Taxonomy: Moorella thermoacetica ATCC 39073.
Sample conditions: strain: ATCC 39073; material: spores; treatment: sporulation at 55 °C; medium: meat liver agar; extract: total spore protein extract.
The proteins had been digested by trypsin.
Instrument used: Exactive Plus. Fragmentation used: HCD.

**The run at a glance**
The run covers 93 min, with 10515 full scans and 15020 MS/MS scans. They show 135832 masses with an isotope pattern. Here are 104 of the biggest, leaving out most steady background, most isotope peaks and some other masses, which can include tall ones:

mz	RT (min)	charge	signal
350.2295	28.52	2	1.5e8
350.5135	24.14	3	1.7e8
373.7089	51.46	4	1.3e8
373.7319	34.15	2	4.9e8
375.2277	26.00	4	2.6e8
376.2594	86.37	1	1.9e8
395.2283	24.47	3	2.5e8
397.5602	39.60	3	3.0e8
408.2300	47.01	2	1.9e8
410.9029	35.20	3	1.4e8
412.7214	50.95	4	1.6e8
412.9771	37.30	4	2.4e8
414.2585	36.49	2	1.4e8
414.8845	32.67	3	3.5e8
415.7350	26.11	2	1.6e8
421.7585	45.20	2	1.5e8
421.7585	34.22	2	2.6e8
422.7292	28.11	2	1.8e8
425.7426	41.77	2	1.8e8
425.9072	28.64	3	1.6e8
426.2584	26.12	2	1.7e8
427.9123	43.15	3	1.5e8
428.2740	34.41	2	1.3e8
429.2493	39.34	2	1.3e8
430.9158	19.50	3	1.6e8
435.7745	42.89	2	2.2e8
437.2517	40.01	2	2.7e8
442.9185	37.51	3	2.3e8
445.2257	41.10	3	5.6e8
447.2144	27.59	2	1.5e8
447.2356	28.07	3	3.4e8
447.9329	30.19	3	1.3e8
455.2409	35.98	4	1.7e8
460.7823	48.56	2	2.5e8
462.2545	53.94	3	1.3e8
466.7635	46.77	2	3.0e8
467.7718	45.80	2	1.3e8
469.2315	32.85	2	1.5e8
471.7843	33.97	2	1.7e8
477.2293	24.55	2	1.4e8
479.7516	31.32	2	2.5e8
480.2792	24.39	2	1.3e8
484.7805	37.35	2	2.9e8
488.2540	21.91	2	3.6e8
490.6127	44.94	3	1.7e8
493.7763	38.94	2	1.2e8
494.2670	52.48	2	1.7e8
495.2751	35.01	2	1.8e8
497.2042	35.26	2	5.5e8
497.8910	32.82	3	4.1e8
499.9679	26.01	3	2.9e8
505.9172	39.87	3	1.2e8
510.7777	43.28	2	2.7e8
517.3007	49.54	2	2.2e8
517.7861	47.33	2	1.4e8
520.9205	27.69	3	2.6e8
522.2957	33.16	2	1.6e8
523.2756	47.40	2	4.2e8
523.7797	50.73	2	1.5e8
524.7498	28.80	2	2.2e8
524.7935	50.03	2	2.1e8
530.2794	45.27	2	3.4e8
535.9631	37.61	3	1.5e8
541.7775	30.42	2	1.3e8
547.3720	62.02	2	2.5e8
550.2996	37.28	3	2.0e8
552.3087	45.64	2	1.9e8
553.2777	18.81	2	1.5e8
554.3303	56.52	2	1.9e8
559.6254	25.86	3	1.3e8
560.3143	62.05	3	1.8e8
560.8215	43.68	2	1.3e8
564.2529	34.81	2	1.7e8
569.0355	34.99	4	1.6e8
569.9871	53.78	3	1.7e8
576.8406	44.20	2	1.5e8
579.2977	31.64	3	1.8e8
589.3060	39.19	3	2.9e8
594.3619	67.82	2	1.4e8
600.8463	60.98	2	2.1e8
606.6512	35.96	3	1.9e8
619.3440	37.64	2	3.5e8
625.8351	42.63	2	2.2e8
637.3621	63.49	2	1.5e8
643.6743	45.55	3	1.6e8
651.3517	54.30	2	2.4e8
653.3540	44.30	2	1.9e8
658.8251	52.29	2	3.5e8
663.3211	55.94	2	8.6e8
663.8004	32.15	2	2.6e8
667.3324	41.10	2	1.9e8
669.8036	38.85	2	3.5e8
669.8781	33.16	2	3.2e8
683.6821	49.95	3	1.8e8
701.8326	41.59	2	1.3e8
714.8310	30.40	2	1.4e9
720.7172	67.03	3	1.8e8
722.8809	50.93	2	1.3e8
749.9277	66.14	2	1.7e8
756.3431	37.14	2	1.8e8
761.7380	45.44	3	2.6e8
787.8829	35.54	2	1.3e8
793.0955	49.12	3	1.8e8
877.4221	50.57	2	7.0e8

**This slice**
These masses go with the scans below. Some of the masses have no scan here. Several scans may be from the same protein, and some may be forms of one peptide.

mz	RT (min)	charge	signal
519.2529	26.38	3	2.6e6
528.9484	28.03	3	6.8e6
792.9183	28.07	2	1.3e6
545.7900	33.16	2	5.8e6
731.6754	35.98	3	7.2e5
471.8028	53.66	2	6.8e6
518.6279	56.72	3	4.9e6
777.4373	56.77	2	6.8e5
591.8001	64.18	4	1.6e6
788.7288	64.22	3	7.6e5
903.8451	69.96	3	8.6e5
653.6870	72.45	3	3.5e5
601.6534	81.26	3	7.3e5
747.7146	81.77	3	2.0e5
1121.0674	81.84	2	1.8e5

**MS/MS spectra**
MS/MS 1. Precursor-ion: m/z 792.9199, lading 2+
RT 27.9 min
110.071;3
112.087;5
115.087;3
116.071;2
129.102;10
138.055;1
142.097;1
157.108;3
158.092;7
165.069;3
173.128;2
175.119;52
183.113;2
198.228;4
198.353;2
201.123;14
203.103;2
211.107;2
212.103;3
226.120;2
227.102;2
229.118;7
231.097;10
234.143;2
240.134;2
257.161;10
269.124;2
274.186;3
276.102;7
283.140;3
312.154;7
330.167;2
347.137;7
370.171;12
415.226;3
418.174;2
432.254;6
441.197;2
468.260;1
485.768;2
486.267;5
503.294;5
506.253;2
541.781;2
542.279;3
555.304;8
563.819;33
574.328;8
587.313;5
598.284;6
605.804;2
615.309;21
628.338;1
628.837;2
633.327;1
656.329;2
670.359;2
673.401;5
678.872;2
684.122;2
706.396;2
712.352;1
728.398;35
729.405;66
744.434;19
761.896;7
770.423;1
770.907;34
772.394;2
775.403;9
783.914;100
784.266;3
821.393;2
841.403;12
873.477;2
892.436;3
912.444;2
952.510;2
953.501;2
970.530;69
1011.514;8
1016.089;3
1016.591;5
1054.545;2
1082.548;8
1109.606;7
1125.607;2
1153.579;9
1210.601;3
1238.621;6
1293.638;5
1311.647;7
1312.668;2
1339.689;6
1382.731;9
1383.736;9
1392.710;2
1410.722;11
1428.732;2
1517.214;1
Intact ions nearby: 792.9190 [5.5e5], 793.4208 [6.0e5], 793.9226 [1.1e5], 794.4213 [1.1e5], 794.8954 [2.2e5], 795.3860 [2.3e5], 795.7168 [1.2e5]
Peaks accounted for: imm R-NH3 (112.09), y1-H2O (157.11), y1-NH3 (158.09), y1 (175.12), a2 (201.12), internal TE-CO (203.10), b2-H2O (211.11), internal PE (227.10), b2 (229.12), internal TE (231.10), y2-NH3 (257.16), y2 (274.19), b3-H2O (312.15), b3 (330.17), y4-NH3 (415.23), y4 (432.25), b4-H2O (441.20), y10 2+ (485.77), y5-NH3 (486.27), y5 (503.29), b9 2+ (506.25), b10 2+ (541.78), b10 2+ iso1 (542.28), y11-NH3 2+ (555.30), y11 2+ (563.82), y6 (574.33), a5 (587.31), b5-NH3 (598.28), b12 2+ (605.80), b5 (615.31), y12 2+ (628.34), b13 2+ (656.33), y13-NH3 2+ (670.36), y7 (673.40), y13 2+ (678.87), b6 (712.35), y14 2+ (728.40), y8 (744.43), p-H2O 2+ (783.91), b7 (841.40), y9 (873.48), b8 (912.44), y10-H2O (952.51), y10-NH3 (953.50), y10 (970.53), b9 (1011.51), a10 (1054.55), b10 (1082.55), y11-NH3 (1109.61), b11 (1153.58), b12 (1210.60), b13-H2O (1293.64), b13 (1311.65), y13-NH3 (1339.69), a14 (1382.73), a14 iso1 (1383.74), b14-H2O (1392.71), b14 (1410.72)
Sequence: EVTERPEAVAAGTVR (very high)
Source protein: UDP-N-acetylglucosamine 2-epimerase (non-hydrolyzing) (Moth_2387, Q2RFX0)
Probably co-isolated: M[Oxidation]QAAFQASTDNAVSK (2+), giving y2 (234.14), b2 (276.10), b3 (347.14), b4 (418.17), y8 (821.39), y9 (892.44)

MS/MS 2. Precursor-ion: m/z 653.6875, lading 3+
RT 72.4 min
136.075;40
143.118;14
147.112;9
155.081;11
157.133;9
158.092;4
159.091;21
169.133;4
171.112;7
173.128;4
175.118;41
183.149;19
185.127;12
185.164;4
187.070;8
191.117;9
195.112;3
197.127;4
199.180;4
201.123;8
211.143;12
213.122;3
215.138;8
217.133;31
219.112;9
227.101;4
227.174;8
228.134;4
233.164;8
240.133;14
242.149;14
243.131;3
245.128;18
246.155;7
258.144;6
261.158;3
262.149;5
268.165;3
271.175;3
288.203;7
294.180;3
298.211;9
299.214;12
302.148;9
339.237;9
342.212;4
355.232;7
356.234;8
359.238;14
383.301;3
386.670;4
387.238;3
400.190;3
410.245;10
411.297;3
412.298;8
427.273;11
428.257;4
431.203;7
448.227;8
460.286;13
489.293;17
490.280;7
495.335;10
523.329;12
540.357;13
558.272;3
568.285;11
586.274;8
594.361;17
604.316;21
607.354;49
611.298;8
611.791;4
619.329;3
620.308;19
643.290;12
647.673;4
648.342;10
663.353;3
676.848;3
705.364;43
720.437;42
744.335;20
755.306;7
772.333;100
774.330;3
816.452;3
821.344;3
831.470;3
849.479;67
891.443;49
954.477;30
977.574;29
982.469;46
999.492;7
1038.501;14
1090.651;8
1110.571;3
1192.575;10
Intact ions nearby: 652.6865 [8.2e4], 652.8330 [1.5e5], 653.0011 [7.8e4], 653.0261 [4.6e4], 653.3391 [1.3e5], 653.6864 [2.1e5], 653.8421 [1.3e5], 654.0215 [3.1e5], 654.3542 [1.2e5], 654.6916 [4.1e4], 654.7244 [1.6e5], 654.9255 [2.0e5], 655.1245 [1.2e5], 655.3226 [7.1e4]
Peaks accounted for: internal AL-CO (157.13), y1-NH3 (158.09), imm W (159.09), y1 (175.12), internal PL-CO (183.15), internal AL (185.13), internal GE (187.07), internal PL (211.14), internal EI-CO (215.14), internal EP (227.10), internal IF-CO (233.16), internal KE-H2O (240.13), internal EI (243.13), internal KE (258.14), internal IF (261.16), y2-NH3 (271.18), y2 (288.20), internal PLK (339.24), y3-NH3 (342.21), y3 (359.24), b6 2+ (386.67), b3 (400.19), y4 (460.29), y8 2+ (489.29), a4 (558.27), b4 (586.27), y10 2+ (594.36), y5 (607.35), b10-H2O 2+ (611.30), b10-NH3 2+ (611.79), b10 2+ (620.31), b5 (643.29), p-H2O 3+ (647.67), b11 2+ (676.85), y6 (720.44), a6 (744.34), b6-NH3 (755.31), b6 (772.33), y7-H2O (831.47), y7 (849.48), a8 (954.48), y8 (977.57), b8 (982.47), y9 (1090.65), b9 (1110.57)
Sequence: RENWGEPLKEIFTALR (very high)
Source protein: UDP-N-acetylglucosamine 2-epimerase (non-hydrolyzing) (Moth_2387, Q2RFX0)

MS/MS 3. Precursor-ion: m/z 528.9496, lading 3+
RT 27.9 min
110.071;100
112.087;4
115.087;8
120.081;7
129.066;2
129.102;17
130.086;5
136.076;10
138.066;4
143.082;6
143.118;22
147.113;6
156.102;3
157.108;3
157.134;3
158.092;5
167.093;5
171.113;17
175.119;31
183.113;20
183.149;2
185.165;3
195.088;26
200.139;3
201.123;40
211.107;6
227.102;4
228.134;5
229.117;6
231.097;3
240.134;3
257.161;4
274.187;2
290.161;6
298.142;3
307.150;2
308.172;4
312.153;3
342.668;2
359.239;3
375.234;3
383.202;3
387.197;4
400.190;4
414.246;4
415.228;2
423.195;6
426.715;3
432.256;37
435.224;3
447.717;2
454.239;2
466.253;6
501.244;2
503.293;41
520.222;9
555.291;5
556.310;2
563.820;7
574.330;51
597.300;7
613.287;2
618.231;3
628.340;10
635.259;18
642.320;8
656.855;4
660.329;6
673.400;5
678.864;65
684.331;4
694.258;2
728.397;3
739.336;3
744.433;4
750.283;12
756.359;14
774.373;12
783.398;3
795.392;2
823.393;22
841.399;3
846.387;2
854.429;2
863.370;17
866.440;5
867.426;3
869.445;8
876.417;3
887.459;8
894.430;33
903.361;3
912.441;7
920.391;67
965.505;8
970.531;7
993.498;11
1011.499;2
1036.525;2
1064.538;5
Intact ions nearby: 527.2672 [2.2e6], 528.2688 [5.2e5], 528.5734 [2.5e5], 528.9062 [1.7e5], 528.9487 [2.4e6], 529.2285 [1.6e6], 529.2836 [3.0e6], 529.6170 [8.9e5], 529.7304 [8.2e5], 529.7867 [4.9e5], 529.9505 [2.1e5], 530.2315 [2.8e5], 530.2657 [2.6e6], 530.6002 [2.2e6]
Same neutral mass as scan 1, in a different charge state and at about the same time. The peaks in common include that scan's y6, y7, y8, y10, y11 2+, y12 2+, y13 2+ and y14 2+.
Peaks accounted for: imm R-NH3 (112.09), internal AA-CO (115.09), internal AG (129.07), internal AA (143.08), internal AV-CO (143.12), y1-H2O (157.11), y1-NH3 (158.09), internal AV (171.11), y1 (175.12), a2 (201.12), b2-H2O (211.11), internal PE (227.10), b2 (229.12), internal TE (231.10), y2-NH3 (257.16), y2 (274.19), b3-H2O (312.15), y3 (375.23), internal ERP (383.20), internal TER (387.20), y4-H2O (414.25), y4-NH3 (415.23), y4 (432.26), b8-H2O 2+ (447.72), internal RPEA (454.24), y5 (503.29), y11 2+ (563.82), y6 (574.33), b5-H2O (597.30), y12 2+ (628.34), y7 (673.40), y13 2+ (678.86), y14 2+ (728.40), y8 (744.43), b7-H2O (823.39), b7 (841.40), b8-H2O (894.43), b8 (912.44), y10 (970.53), b9-H2O (993.50), b10-H2O (1064.54)
Sequence: EVTERPEAVAAGTVR (very high)
Source protein: UDP-N-acetylglucosamine 2-epimerase (non-hydrolyzing) (Moth_2387, Q2RFX0)

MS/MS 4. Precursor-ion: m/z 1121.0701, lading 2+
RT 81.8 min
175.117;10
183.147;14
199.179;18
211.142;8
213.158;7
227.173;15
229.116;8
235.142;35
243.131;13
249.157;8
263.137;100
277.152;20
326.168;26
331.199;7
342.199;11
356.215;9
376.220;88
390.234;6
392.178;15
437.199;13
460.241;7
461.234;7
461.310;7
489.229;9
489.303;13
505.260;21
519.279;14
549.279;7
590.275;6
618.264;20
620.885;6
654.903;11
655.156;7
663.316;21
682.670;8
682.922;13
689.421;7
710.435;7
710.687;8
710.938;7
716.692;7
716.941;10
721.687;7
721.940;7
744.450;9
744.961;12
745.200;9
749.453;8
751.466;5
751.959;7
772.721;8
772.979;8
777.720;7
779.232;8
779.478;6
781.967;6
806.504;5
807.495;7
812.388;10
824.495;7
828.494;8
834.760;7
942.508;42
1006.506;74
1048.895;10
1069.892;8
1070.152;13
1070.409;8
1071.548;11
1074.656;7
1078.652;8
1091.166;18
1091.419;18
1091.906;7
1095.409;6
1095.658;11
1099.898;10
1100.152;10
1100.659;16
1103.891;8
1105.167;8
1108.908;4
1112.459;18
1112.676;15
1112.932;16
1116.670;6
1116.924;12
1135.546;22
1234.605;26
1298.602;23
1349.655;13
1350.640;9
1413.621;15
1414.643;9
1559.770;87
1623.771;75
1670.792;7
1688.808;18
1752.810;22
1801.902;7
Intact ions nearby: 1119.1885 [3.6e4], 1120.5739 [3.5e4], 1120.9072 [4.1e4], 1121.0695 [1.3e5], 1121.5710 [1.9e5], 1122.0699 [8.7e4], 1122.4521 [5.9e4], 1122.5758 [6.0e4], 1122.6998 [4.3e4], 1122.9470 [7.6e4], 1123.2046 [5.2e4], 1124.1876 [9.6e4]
Peaks accounted for: y1 (175.12), a2 (235.14), b2 (263.14), internal PLD (326.17), internal LIE (356.22), b3 (376.22), internal YLI (390.23), internal LDY (392.18), a4 (461.31), internal PLDY (489.23), b4 (489.30), internal YLIE (519.28), y4 (549.28), y5 (663.32), y13 2+ (812.39), y8-CH4SO (942.51), y8 (1006.51), y9-CH4SO (1071.55), y9 (1135.55), y10-CH4SO (1234.61), y10 (1298.60), y13-CH4SO (1559.77), y13 (1623.77), y14-CH4SO (1688.81), y14 (1752.81), y15-CH4SO (1801.90)
Sequence: VYLIEPLDYEPFVNLM[Oxidation]NR (very high)
Source protein: UDP-N-acetylglucosamine 2-epimerase (non-hydrolyzing) (Moth_2387, Q2RFX0)

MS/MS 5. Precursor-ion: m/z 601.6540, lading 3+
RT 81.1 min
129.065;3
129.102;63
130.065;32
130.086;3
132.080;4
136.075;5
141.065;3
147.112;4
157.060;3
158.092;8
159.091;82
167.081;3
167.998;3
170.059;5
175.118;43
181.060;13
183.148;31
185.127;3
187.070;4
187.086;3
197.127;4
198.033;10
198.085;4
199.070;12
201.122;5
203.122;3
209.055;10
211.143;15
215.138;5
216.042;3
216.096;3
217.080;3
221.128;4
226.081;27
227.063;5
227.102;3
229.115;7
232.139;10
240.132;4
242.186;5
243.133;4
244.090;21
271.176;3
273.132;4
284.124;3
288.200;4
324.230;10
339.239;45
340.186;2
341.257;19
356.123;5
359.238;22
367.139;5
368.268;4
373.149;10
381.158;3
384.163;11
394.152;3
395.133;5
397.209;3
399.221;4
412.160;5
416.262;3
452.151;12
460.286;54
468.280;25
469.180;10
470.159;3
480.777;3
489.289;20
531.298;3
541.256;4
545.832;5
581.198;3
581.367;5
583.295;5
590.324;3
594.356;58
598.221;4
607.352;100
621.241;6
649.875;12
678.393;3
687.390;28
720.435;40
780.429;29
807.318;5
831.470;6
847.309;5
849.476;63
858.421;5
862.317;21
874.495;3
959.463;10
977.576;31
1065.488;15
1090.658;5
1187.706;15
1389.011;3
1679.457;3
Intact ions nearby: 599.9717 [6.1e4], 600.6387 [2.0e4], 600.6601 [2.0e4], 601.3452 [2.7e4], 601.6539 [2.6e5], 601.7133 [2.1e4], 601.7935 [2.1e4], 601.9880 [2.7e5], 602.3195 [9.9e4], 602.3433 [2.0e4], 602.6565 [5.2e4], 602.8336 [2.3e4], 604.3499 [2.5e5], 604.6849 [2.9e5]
Compared with scan 2, the neutral mass is about 156.10 Da lighter. Recurring here: that scan's y4, y5, y6, y7, y8, y8 2+, y9 and y10 2+. Shifted by that mass: scan 2's b3 to 244.09 (b2 here).
Peaks accounted for: y1-NH3 (158.09), imm W (159.09), y1 (175.12), internal PL-CO (183.15), internal AL (185.13), internal GE (187.07), internal PL (211.14), internal EI-CO (215.14), a2 (216.10), b2-H2O (226.08), b2-NH3 (227.06), internal EP (227.10), internal LK (242.19), internal EI (243.13), b2 (244.09), y2-NH3 (271.18), internal GEP (284.12), y2 (288.20), internal PLK (339.24), internal EPL (340.19), y3 (359.24), internal WGE (373.15), internal GEPL (397.21), b3-H2O (412.16), y4 (460.29), internal EPLK (468.28), b4-H2O (469.18), b4-NH3 (470.16), y8-NH3 2+ (480.78), y8 2+ (489.29), y9 2+ (545.83), y5-NH3 (590.32), y10 2+ (594.36), b5-H2O (598.22), y5 (607.35), y11-H2O 2+ (649.88), y12-H2O 2+ (678.39), y12 2+ (687.39), y6 (720.44), y13 2+ (780.43), y7-H2O (831.47), y7 (849.48), y8 (977.58), b9-H2O (1065.49), y9 (1090.66), y10 (1187.71)
Sequence: ENWGEPLKEIFTALR (very high)
Source protein: UDP-N-acetylglucosamine 2-epimerase (non-hydrolyzing) (Moth_2387, Q2RFX0)

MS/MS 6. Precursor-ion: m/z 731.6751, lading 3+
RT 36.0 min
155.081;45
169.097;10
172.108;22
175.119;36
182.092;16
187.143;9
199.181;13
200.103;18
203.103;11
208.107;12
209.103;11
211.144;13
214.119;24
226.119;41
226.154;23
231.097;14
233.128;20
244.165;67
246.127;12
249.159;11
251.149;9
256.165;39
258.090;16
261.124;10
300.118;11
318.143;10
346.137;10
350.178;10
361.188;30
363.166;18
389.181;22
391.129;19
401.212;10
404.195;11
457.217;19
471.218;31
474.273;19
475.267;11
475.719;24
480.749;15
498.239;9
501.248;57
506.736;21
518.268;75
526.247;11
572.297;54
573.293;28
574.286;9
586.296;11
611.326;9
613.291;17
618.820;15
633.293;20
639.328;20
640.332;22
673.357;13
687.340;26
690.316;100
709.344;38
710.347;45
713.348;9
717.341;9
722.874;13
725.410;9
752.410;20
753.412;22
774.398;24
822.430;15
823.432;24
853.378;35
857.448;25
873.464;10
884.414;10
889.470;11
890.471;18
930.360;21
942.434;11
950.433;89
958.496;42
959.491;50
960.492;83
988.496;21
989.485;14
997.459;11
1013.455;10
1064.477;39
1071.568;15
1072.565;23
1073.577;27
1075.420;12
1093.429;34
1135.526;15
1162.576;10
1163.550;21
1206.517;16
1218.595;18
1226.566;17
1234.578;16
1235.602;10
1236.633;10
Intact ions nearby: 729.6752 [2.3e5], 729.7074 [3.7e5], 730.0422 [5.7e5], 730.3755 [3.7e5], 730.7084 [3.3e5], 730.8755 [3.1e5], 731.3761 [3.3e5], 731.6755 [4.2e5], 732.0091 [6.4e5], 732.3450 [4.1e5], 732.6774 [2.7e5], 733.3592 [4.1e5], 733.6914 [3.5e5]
Peaks accounted for: a2 (172.11), y1 (175.12), b2-H2O (182.09), b2 (200.10), internal PYG (318.14), b3-NH3 (346.14), b3 (363.17), b8-H2O 2+ (471.22), y9 2+ (475.72), b9-H2O 2+ (506.74), y5 (518.27), b5-H2O (586.30), b11-H2O 2+ (613.29), y6 (633.29), b6-CH4SO (687.34), y7 (690.32), p-CH4SO 3+ (710.35), y8 (853.38), y9 (950.43), y18 2+ (997.46), b9-NH3 (1013.46), y10 (1064.48), y11 (1163.55), b11-NH3 (1226.57), y12 (1234.58)
Sequence: QAYLQM[Oxidation]AHAVNPYGDGQASR (very high)
Source protein: UDP-N-acetylglucosamine 2-epimerase (non-hydrolyzing) (Moth_2387, Q2RFX0)
Probably co-isolated: GGVIM[Oxidation]DVTTPEQAK (2+), giving b3 (214.12), y7 (774.40), y8 (873.46), y9 (988.50), y10 (1135.53)

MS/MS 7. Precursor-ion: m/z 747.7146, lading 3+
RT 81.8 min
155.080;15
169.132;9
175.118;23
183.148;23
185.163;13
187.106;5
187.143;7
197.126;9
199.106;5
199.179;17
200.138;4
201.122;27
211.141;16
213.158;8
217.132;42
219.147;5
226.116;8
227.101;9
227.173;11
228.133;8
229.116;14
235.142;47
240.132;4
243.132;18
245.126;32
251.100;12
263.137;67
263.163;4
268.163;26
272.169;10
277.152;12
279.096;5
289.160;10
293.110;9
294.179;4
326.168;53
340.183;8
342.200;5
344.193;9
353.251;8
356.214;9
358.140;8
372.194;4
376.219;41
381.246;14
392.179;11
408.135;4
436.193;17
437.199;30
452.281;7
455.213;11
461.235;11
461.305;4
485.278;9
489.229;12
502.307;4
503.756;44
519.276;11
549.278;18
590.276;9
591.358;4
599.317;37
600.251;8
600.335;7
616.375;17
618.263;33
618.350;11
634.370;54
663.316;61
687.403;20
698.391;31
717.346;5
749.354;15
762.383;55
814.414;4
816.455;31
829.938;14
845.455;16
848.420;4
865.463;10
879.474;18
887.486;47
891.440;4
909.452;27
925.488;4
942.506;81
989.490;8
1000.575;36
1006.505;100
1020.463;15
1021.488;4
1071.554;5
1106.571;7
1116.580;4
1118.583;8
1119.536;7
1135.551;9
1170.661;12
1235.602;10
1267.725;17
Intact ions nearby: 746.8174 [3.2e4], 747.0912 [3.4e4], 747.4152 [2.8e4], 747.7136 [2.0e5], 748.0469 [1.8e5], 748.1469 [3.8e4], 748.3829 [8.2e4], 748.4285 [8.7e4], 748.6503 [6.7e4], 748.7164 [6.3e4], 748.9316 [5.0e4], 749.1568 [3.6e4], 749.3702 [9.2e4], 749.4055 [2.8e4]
The same neutral mass as scan 4, in a different charge state and at about the same time. Shared peaks include scan 4's b2, b3, y1, y4, y5, y8 and y9.
Peaks accounted for: y1 (175.12), a2 (235.14), b2-H2O (245.13), b2 (263.14), y2 (289.16), internal PLD (326.17), internal IEP (340.18), internal PFV (344.19), internal LIE (356.21), y3-CH4SO (372.19), b3 (376.22), internal LDY (392.18), internal DYE (408.14), y3 (436.19), internal EPLD (455.21), y4-CH4SO (485.28), internal PLDY (489.23), y8 2+ (503.76), internal YLIE (519.28), y4 (549.28), y5-CH4SO (599.32), b5-H2O (600.34), b5 (618.35), y5 (663.32), y6-CH4SO (698.39), y6 (762.38), y7-CH4SO (845.46), y7 (909.45), b8-H2O (925.49), y8-CH4SO (942.51), y8-NH3 (989.49), y8 (1006.51), y9-CH4SO (1071.55), b9 (1106.57), y9 (1135.55), b10 (1235.60)
Sequence: VYLIEPLDYEPFVNLM[Oxidation]NR (very high)
Source protein: UDP-N-acetylglucosamine 2-epimerase (non-hydrolyzing) (Moth_2387, Q2RFX0)

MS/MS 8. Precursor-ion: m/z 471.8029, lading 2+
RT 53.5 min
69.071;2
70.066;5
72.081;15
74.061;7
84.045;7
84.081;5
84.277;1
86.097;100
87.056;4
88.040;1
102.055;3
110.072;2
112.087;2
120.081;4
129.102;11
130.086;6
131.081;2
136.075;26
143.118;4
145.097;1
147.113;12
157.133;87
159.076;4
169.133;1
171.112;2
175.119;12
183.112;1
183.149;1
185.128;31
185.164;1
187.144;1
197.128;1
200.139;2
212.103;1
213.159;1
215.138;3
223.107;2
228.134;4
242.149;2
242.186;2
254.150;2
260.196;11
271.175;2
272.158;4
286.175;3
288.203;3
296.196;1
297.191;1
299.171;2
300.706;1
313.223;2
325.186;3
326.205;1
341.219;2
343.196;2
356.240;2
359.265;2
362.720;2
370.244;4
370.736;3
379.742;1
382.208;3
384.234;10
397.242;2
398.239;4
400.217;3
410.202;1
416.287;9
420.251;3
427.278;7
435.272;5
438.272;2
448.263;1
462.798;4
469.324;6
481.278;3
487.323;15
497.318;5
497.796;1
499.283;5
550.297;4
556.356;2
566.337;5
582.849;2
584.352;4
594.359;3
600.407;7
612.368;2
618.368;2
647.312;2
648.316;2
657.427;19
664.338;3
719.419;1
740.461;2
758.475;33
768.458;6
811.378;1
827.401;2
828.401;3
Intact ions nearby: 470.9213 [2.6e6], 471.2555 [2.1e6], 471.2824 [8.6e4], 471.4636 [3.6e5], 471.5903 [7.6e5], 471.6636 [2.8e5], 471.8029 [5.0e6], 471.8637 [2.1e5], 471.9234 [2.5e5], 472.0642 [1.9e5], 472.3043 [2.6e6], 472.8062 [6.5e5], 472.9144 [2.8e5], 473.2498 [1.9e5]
Peaks accounted for: imm V (72.08), imm T (74.06), imm K-NH3 (84.08), imm L/I (86.10), y1-H2O (129.10), y1-NH3 (130.09), internal TG-CO (131.08), internal GL-CO (143.12), y1 (147.11), a2 (157.13), internal TG (159.08), internal GL (171.11), b2 (185.13), internal VL-CO (185.16), internal LT-CO (187.14), internal LT-H2O (197.13), internal VL (213.16), internal LT (215.14), internal AGV (228.13), internal GLA (242.15), y2-H2O (242.19), internal LTG-H2O (254.15), y2 (260.20), internal LTG (272.16), b3 (286.18), internal GLAG (299.17), y6 2+ (300.71), b4-H2O (325.19), internal LAGV (341.22), b4 (343.20), y3 (359.27), y8-H2O 2+ (370.74), y8 2+ (379.74), y4 (416.29), y9-H2O 2+ (427.28), b5-H2O (438.27), p-H2O 2+ (462.80), y5 (487.32), y6 (600.41), y7 (657.43), y8-H2O (740.46), y8 (758.48)
Sequence: ALTGLAGVLK (very high)
Source protein: UDP-N-acetylglucosamine 2-epimerase (non-hydrolyzing) (Moth_2387, Q2RFX0)
Probably co-isolated: RLNISYNDFIR (3+), giving y1 (175.12), y2 (288.20), b3 (384.23), y3 (435.27), b4 (497.32), y4 (550.30), b5 (584.35), y5 (664.34), y6 (827.40)

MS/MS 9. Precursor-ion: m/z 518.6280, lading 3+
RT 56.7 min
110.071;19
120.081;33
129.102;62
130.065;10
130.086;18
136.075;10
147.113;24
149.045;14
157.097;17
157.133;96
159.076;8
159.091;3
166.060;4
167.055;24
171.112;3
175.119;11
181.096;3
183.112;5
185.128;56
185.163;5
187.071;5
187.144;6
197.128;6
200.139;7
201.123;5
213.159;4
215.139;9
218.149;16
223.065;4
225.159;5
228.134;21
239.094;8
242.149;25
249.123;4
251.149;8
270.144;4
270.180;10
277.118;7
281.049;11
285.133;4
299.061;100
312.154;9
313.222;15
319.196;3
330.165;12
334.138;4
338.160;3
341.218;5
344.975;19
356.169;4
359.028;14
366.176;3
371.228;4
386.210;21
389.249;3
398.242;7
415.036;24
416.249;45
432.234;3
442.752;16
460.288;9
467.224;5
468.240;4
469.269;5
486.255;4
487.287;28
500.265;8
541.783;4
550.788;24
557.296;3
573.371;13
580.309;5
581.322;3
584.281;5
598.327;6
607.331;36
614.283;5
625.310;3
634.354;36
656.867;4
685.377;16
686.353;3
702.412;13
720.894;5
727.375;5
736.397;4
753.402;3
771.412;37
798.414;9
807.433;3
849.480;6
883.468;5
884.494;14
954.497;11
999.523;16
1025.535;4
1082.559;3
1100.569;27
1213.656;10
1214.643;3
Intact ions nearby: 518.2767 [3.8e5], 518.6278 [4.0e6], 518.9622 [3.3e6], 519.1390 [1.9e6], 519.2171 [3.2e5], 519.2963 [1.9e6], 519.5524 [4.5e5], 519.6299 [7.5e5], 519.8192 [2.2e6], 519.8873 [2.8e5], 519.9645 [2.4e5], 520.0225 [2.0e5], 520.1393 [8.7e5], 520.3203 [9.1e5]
Peaks accounted for: imm H (110.07), imm F (120.08), y1-H2O (129.10), y1-NH3 (130.09), y1 (147.11), internal GV (157.10), a2 (157.13), b2 (185.13), internal VL-CO (185.16), internal LT-CO (187.14), internal LT-H2O (197.13), y2-H2O (200.14), y2-NH3 (201.12), internal VL (213.16), internal LT (215.14), y2 (218.15), internal AGV (228.13), b3 (242.15), internal IH (251.15), internal APT (270.14), internal GVL (270.18), internal HF (285.13), internal LTD-H2O (312.15), a4 (313.22), y3 (319.20), internal LTD (330.17), b4 (341.22), internal HFA (356.17), internal DIH (366.18), internal GVLT (371.23), y7 2+ (386.21), y4-H2O (398.24), y4 (416.25), y8 2+ (442.75), internal TDIH (467.22), y5 (487.29), y9 2+ (500.27), y10-H2O 2+ (541.78), y10 2+ (550.79), y11-H2O 2+ (598.33), y11 2+ (607.33), y6 (634.35), y12 2+ (656.87), y13 2+ (685.38), y14 2+ (720.89), y7-H2O (753.40), y7 (771.41), y8 (884.49), y9 (999.52), y10-H2O (1082.56), y10 (1100.57), y11 (1213.66)
Sequence: LAGVLTDIHFAPTAK (very high)
Source protein: UDP-N-acetylglucosamine 2-epimerase (non-hydrolyzing) (Moth_2387, Q2RFX0)

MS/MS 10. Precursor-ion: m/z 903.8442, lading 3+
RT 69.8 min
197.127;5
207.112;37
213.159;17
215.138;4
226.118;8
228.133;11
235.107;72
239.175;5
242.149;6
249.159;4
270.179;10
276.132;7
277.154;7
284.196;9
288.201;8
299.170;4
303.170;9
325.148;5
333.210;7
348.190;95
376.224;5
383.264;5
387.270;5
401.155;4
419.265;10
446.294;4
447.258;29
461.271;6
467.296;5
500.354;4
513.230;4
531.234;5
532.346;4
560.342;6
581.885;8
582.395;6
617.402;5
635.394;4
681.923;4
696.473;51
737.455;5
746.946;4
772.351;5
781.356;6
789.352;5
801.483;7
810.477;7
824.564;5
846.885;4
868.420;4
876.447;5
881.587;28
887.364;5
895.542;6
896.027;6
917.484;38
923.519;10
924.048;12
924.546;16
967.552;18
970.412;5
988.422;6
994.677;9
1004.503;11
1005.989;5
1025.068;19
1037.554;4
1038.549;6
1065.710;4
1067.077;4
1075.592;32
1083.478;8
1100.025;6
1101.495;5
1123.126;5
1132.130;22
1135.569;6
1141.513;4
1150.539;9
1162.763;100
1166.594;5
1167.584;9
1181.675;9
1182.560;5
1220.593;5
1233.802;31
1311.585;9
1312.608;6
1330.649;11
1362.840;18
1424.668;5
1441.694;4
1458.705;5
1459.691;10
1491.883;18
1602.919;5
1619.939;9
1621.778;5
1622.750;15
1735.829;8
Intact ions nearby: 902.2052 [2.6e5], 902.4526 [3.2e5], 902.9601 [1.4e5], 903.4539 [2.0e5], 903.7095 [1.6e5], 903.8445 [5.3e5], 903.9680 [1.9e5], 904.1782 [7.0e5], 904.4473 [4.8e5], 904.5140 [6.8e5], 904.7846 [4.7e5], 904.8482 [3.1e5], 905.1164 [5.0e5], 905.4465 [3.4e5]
Peaks accounted for: internal PV (197.13), a2 (207.11), internal LV (213.16), internal LT (215.14), internal GGL (228.13), b2 (235.11), internal LQ (242.15), internal YL-CO (249.16), internal YL (277.15), y2 (288.20), internal GLQ (299.17), b3 (348.19), internal YLV (376.22), y3 (387.27), a4 (419.27), b4 (447.26), internal PALGK (467.30), y4 (500.35), a5 (532.35), b5 (560.34), y11 2+ (581.89), y5-NH3 (582.40), y12 2+ (617.40), y13 2+ (681.92), y6 (696.47), y15 2+ (810.48), y7 (824.56), y8 (881.59), y18 2+ (924.05), y18 2+ iso1 (924.55), y19 2+ (967.55), y9 (994.68), y20 2+ (1025.07), y10 (1065.71), y21-NH3 2+ (1067.08), y21 2+ (1075.59), y22-H2O 2+ (1123.13), y22 2+ (1132.13), y11 (1162.76), y23 2+ (1181.68), y12 (1233.80), b13-NH3 (1330.65), y13 (1362.84), b14-H2O (1458.71), b14-NH3 (1459.69), y14 (1491.88), y15-NH3 (1602.92), y15 (1619.94)
Sequence: AYLVLTDSGGLQEEAPALGKPVLVLR (very high)
Source protein: UDP-N-acetylglucosamine 2-epimerase (non-hydrolyzing) (Moth_2387, Q2RFX0)
Probably co-isolated: LAVQTGMFQLYEYENGEYKLSVK (3+), giving b3 (284.20), y3 (333.21), y4 (446.29), y6 (737.46), y8 (923.52), y9 (1037.55), y10 (1166.59), y13 (1621.78)

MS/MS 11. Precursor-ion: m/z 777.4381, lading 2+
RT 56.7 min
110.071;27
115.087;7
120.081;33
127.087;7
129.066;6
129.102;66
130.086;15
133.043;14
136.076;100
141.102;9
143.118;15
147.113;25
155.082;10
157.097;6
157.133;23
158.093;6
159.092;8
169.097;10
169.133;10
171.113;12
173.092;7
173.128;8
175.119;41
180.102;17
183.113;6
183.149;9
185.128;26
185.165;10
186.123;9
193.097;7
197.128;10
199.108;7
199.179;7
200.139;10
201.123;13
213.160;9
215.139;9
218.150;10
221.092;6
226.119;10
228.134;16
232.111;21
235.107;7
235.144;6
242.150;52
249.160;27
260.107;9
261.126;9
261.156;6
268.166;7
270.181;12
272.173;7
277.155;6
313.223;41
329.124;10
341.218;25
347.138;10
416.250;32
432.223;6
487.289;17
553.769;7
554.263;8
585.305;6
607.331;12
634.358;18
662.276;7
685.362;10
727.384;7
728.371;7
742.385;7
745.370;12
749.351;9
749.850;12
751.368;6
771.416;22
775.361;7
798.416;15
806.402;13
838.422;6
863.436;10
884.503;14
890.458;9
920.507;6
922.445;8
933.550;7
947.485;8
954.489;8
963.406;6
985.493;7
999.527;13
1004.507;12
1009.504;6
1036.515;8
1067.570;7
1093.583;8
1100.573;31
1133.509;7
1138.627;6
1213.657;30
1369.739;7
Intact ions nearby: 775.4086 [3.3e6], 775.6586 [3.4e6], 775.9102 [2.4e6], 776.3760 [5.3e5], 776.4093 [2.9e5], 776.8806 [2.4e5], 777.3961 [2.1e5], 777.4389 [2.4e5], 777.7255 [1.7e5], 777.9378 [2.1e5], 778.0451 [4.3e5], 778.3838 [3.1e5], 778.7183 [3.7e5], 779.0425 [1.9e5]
Same neutral mass as scan 9, at another charge and at about the same time. The peaks in common include that scan's y5, y6, y7, y8, y9, y10, y11 and y11 2+.
Peaks accounted for: imm H (110.07), imm F (120.08), y1-H2O (129.10), y1-NH3 (130.09), y1 (147.11), a2 (157.13), b2 (185.13), y2-H2O (200.14), y2-NH3 (201.12), y2 (218.15), internal AGV (228.13), b3 (242.15), internal GVL (270.18), a4 (313.22), b4 (341.22), y4 (416.25), y5 (487.29), y11 2+ (607.33), y6 (634.36), y7 (771.42), y8 (884.50), y9 (999.53), y10 (1100.57), b11 (1138.63), y11 (1213.66), y13 (1369.74)
Sequence: LAGVLTDIHFAPTAK (very high)
Source protein: UDP-N-acetylglucosamine 2-epimerase (non-hydrolyzing) (Moth_2387, Q2RFX0)

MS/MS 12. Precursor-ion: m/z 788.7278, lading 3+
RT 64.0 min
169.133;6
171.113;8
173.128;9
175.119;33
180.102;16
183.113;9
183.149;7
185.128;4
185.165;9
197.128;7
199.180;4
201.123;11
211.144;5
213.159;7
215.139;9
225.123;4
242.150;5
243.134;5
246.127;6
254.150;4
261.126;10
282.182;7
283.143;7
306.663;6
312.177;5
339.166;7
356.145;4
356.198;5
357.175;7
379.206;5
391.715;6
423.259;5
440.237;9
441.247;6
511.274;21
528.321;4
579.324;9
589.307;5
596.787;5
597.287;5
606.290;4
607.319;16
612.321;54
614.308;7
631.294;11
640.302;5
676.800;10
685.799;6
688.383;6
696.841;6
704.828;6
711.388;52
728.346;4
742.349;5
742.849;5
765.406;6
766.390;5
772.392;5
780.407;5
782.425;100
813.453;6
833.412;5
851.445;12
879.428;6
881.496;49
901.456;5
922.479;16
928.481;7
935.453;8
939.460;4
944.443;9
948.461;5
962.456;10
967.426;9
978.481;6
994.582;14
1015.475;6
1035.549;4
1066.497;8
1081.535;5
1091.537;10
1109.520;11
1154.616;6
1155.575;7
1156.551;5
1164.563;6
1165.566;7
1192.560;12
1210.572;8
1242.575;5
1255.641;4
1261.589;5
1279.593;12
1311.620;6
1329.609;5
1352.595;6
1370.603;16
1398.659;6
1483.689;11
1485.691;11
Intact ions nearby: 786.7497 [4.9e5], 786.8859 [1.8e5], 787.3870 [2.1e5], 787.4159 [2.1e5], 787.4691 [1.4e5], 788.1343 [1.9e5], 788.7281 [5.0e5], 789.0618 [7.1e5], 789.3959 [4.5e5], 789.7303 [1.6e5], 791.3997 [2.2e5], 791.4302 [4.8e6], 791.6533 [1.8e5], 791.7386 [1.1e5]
Peaks accounted for: internal VA (171.11), internal VT-CO (173.13), y1 (175.12), internal VT-H2O (183.11), internal LV-CO (185.17), internal VT (201.12), internal LV (213.16), a2 (215.14), b2-H2O (225.12), b2 (243.13), y5 2+ (306.66), y2 (312.18), b3-H2O (339.17), internal PEE (356.15), y6 2+ (356.20), b3 (357.18), y7 2+ (391.72), y3 (440.24), y8 2+ (441.25), y4 (511.27), a5 (579.32), b5-H2O (589.31), b10-H2O 2+ (596.79), b10-H2O 2+ iso1 (597.29), b5 (607.32), y5 (612.32), b11-H2O 2+ (676.80), b11 2+ (685.80), y6 (711.39), b12 2+ (742.35), b12 2+ iso1 (742.85), y7-NH3 (765.41), y13 2+ (766.39), y7 (782.43), b7 (833.41), y15 2+ (879.43), y8 (881.50), y16-NH3 2+ (939.46), b8-H2O (944.44), b8 (962.46), y9 (994.58), a9 (1081.54), b9 (1109.52), y10 (1154.62), b10-H2O (1192.56), b10 (1210.57), y11 (1255.64), b11-H2O (1352.60), b11 (1370.60), b12 (1483.69)
Sequence: ELNLHPEEFTC[Carbamidomethyl]LVAVTAQHR (very high)
Source protein: UDP-N-acetylglucosamine 2-epimerase (non-hydrolyzing) (Moth_2387, Q2RFX0)

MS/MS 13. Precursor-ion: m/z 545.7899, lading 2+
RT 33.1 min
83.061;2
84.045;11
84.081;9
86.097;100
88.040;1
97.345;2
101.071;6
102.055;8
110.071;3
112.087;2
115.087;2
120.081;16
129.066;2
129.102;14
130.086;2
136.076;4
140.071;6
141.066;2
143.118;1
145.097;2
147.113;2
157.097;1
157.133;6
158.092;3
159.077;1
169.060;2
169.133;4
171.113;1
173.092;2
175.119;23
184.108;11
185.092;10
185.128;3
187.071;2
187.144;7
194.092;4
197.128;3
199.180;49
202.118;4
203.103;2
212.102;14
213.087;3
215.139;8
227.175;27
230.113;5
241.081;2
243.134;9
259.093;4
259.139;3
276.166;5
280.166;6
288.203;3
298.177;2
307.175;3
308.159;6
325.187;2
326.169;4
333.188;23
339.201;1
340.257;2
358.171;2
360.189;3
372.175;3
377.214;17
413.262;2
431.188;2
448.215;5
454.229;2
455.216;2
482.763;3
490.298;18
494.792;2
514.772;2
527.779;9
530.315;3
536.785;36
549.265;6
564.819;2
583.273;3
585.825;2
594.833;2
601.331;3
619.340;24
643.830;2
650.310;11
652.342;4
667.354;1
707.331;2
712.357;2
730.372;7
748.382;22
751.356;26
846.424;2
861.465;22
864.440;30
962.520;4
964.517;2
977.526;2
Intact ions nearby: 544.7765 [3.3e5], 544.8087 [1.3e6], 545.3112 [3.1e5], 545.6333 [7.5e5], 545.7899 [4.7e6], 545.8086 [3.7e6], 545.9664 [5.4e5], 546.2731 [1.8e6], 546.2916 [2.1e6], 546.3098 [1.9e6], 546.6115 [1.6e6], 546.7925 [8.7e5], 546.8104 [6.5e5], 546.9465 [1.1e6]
Peaks accounted for: imm E-H2O (84.05), imm L/I (86.10), a1 (101.07), imm E (102.06), imm R-NH3 (112.09), y1-NH3 (158.09), y1 (175.12), internal TT-H2O (185.09), internal TL-CO (187.14), internal TL-H2O (197.13), a2 (202.12), internal TT (203.10), b2-H2O (212.10), b2-NH3 (213.09), internal TL (215.14), b2 (230.11), internal EE-H2O (241.08), internal LE (243.13), internal EE (259.09), y2-NH3 (259.14), y2 (276.17), b3-H2O (325.19), b3-NH3 (326.17), y3-NH3 (360.19), internal LEE (372.18), y3 (377.21), b4-H2O (454.23), b4-NH3 (455.22), y4 (490.30), p-H2O 2+ (536.79), b5-H2O (583.27), y5-H2O (601.33), y5 (619.34), y6-H2O (730.37), y6 (748.38), y7 (861.47), y8 (962.52)
Sequence: QTLEEITTR (very high)
Source protein: UDP-N-acetylglucosamine 2-epimerase (non-hydrolyzing) (Moth_2387, Q2RFX0)

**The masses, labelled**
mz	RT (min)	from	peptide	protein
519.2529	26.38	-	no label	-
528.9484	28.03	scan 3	EVTERPEAVAAGTVR	UDP-N-acetylglucosamine 2-epimerase (non-hydrolyzing) (Q2RFX0)
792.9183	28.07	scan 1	EVTERPEAVAAGTVR	UDP-N-acetylglucosamine 2-epimerase (non-hydrolyzing) (Q2RFX0)
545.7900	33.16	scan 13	QTLEEITTR	UDP-N-acetylglucosamine 2-epimerase (non-hydrolyzing) (Q2RFX0)
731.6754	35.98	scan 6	QAYLQM[Oxidation]AHAVNPYGDGQASR	UDP-N-acetylglucosamine 2-epimerase (non-hydrolyzing) (Q2RFX0)
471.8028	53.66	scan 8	ALTGLAGVLK	UDP-N-acetylglucosamine 2-epimerase (non-hydrolyzing) (Q2RFX0)
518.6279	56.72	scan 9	LAGVLTDIHFAPTAK	UDP-N-acetylglucosamine 2-epimerase (non-hydrolyzing) (Q2RFX0)
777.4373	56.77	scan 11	LAGVLTDIHFAPTAK	UDP-N-acetylglucosamine 2-epimerase (non-hydrolyzing) (Q2RFX0)
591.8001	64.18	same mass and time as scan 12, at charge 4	ELNLHPEEFTC[Carbamidomethyl]LVAVTAQHR	UDP-N-acetylglucosamine 2-epimerase (non-hydrolyzing) (Q2RFX0)
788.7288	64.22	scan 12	ELNLHPEEFTC[Carbamidomethyl]LVAVTAQHR	UDP-N-acetylglucosamine 2-epimerase (non-hydrolyzing) (Q2RFX0)
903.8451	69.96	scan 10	AYLVLTDSGGLQEEAPALGKPVLVLR	UDP-N-acetylglucosamine 2-epimerase (non-hydrolyzing) (Q2RFX0)
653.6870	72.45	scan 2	RENWGEPLKEIFTALR	UDP-N-acetylglucosamine 2-epimerase (non-hydrolyzing) (Q2RFX0)
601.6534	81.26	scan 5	ENWGEPLKEIFTALR	UDP-N-acetylglucosamine 2-epimerase (non-hydrolyzing) (Q2RFX0)
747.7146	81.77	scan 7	VYLIEPLDYEPFVNLM[Oxidation]NR	UDP-N-acetylglucosamine 2-epimerase (non-hydrolyzing) (Q2RFX0)
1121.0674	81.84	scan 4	VYLIEPLDYEPFVNLM[Oxidation]NR	UDP-N-acetylglucosamine 2-epimerase (non-hydrolyzing) (Q2RFX0)

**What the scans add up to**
- Scans 1, 2, 3, 4, 5, 6, 7, 8, 9, 10, 11, 12 and 13: 10 peptides of UDP-N-acetylglucosamine 2-epimerase (non-hydrolyzing) (Moth_2387, Q2RFX0). These scans cover residues 25-44, 69-87, 141-155, 214-229, 264-322 and 343-362 of its 391 residues.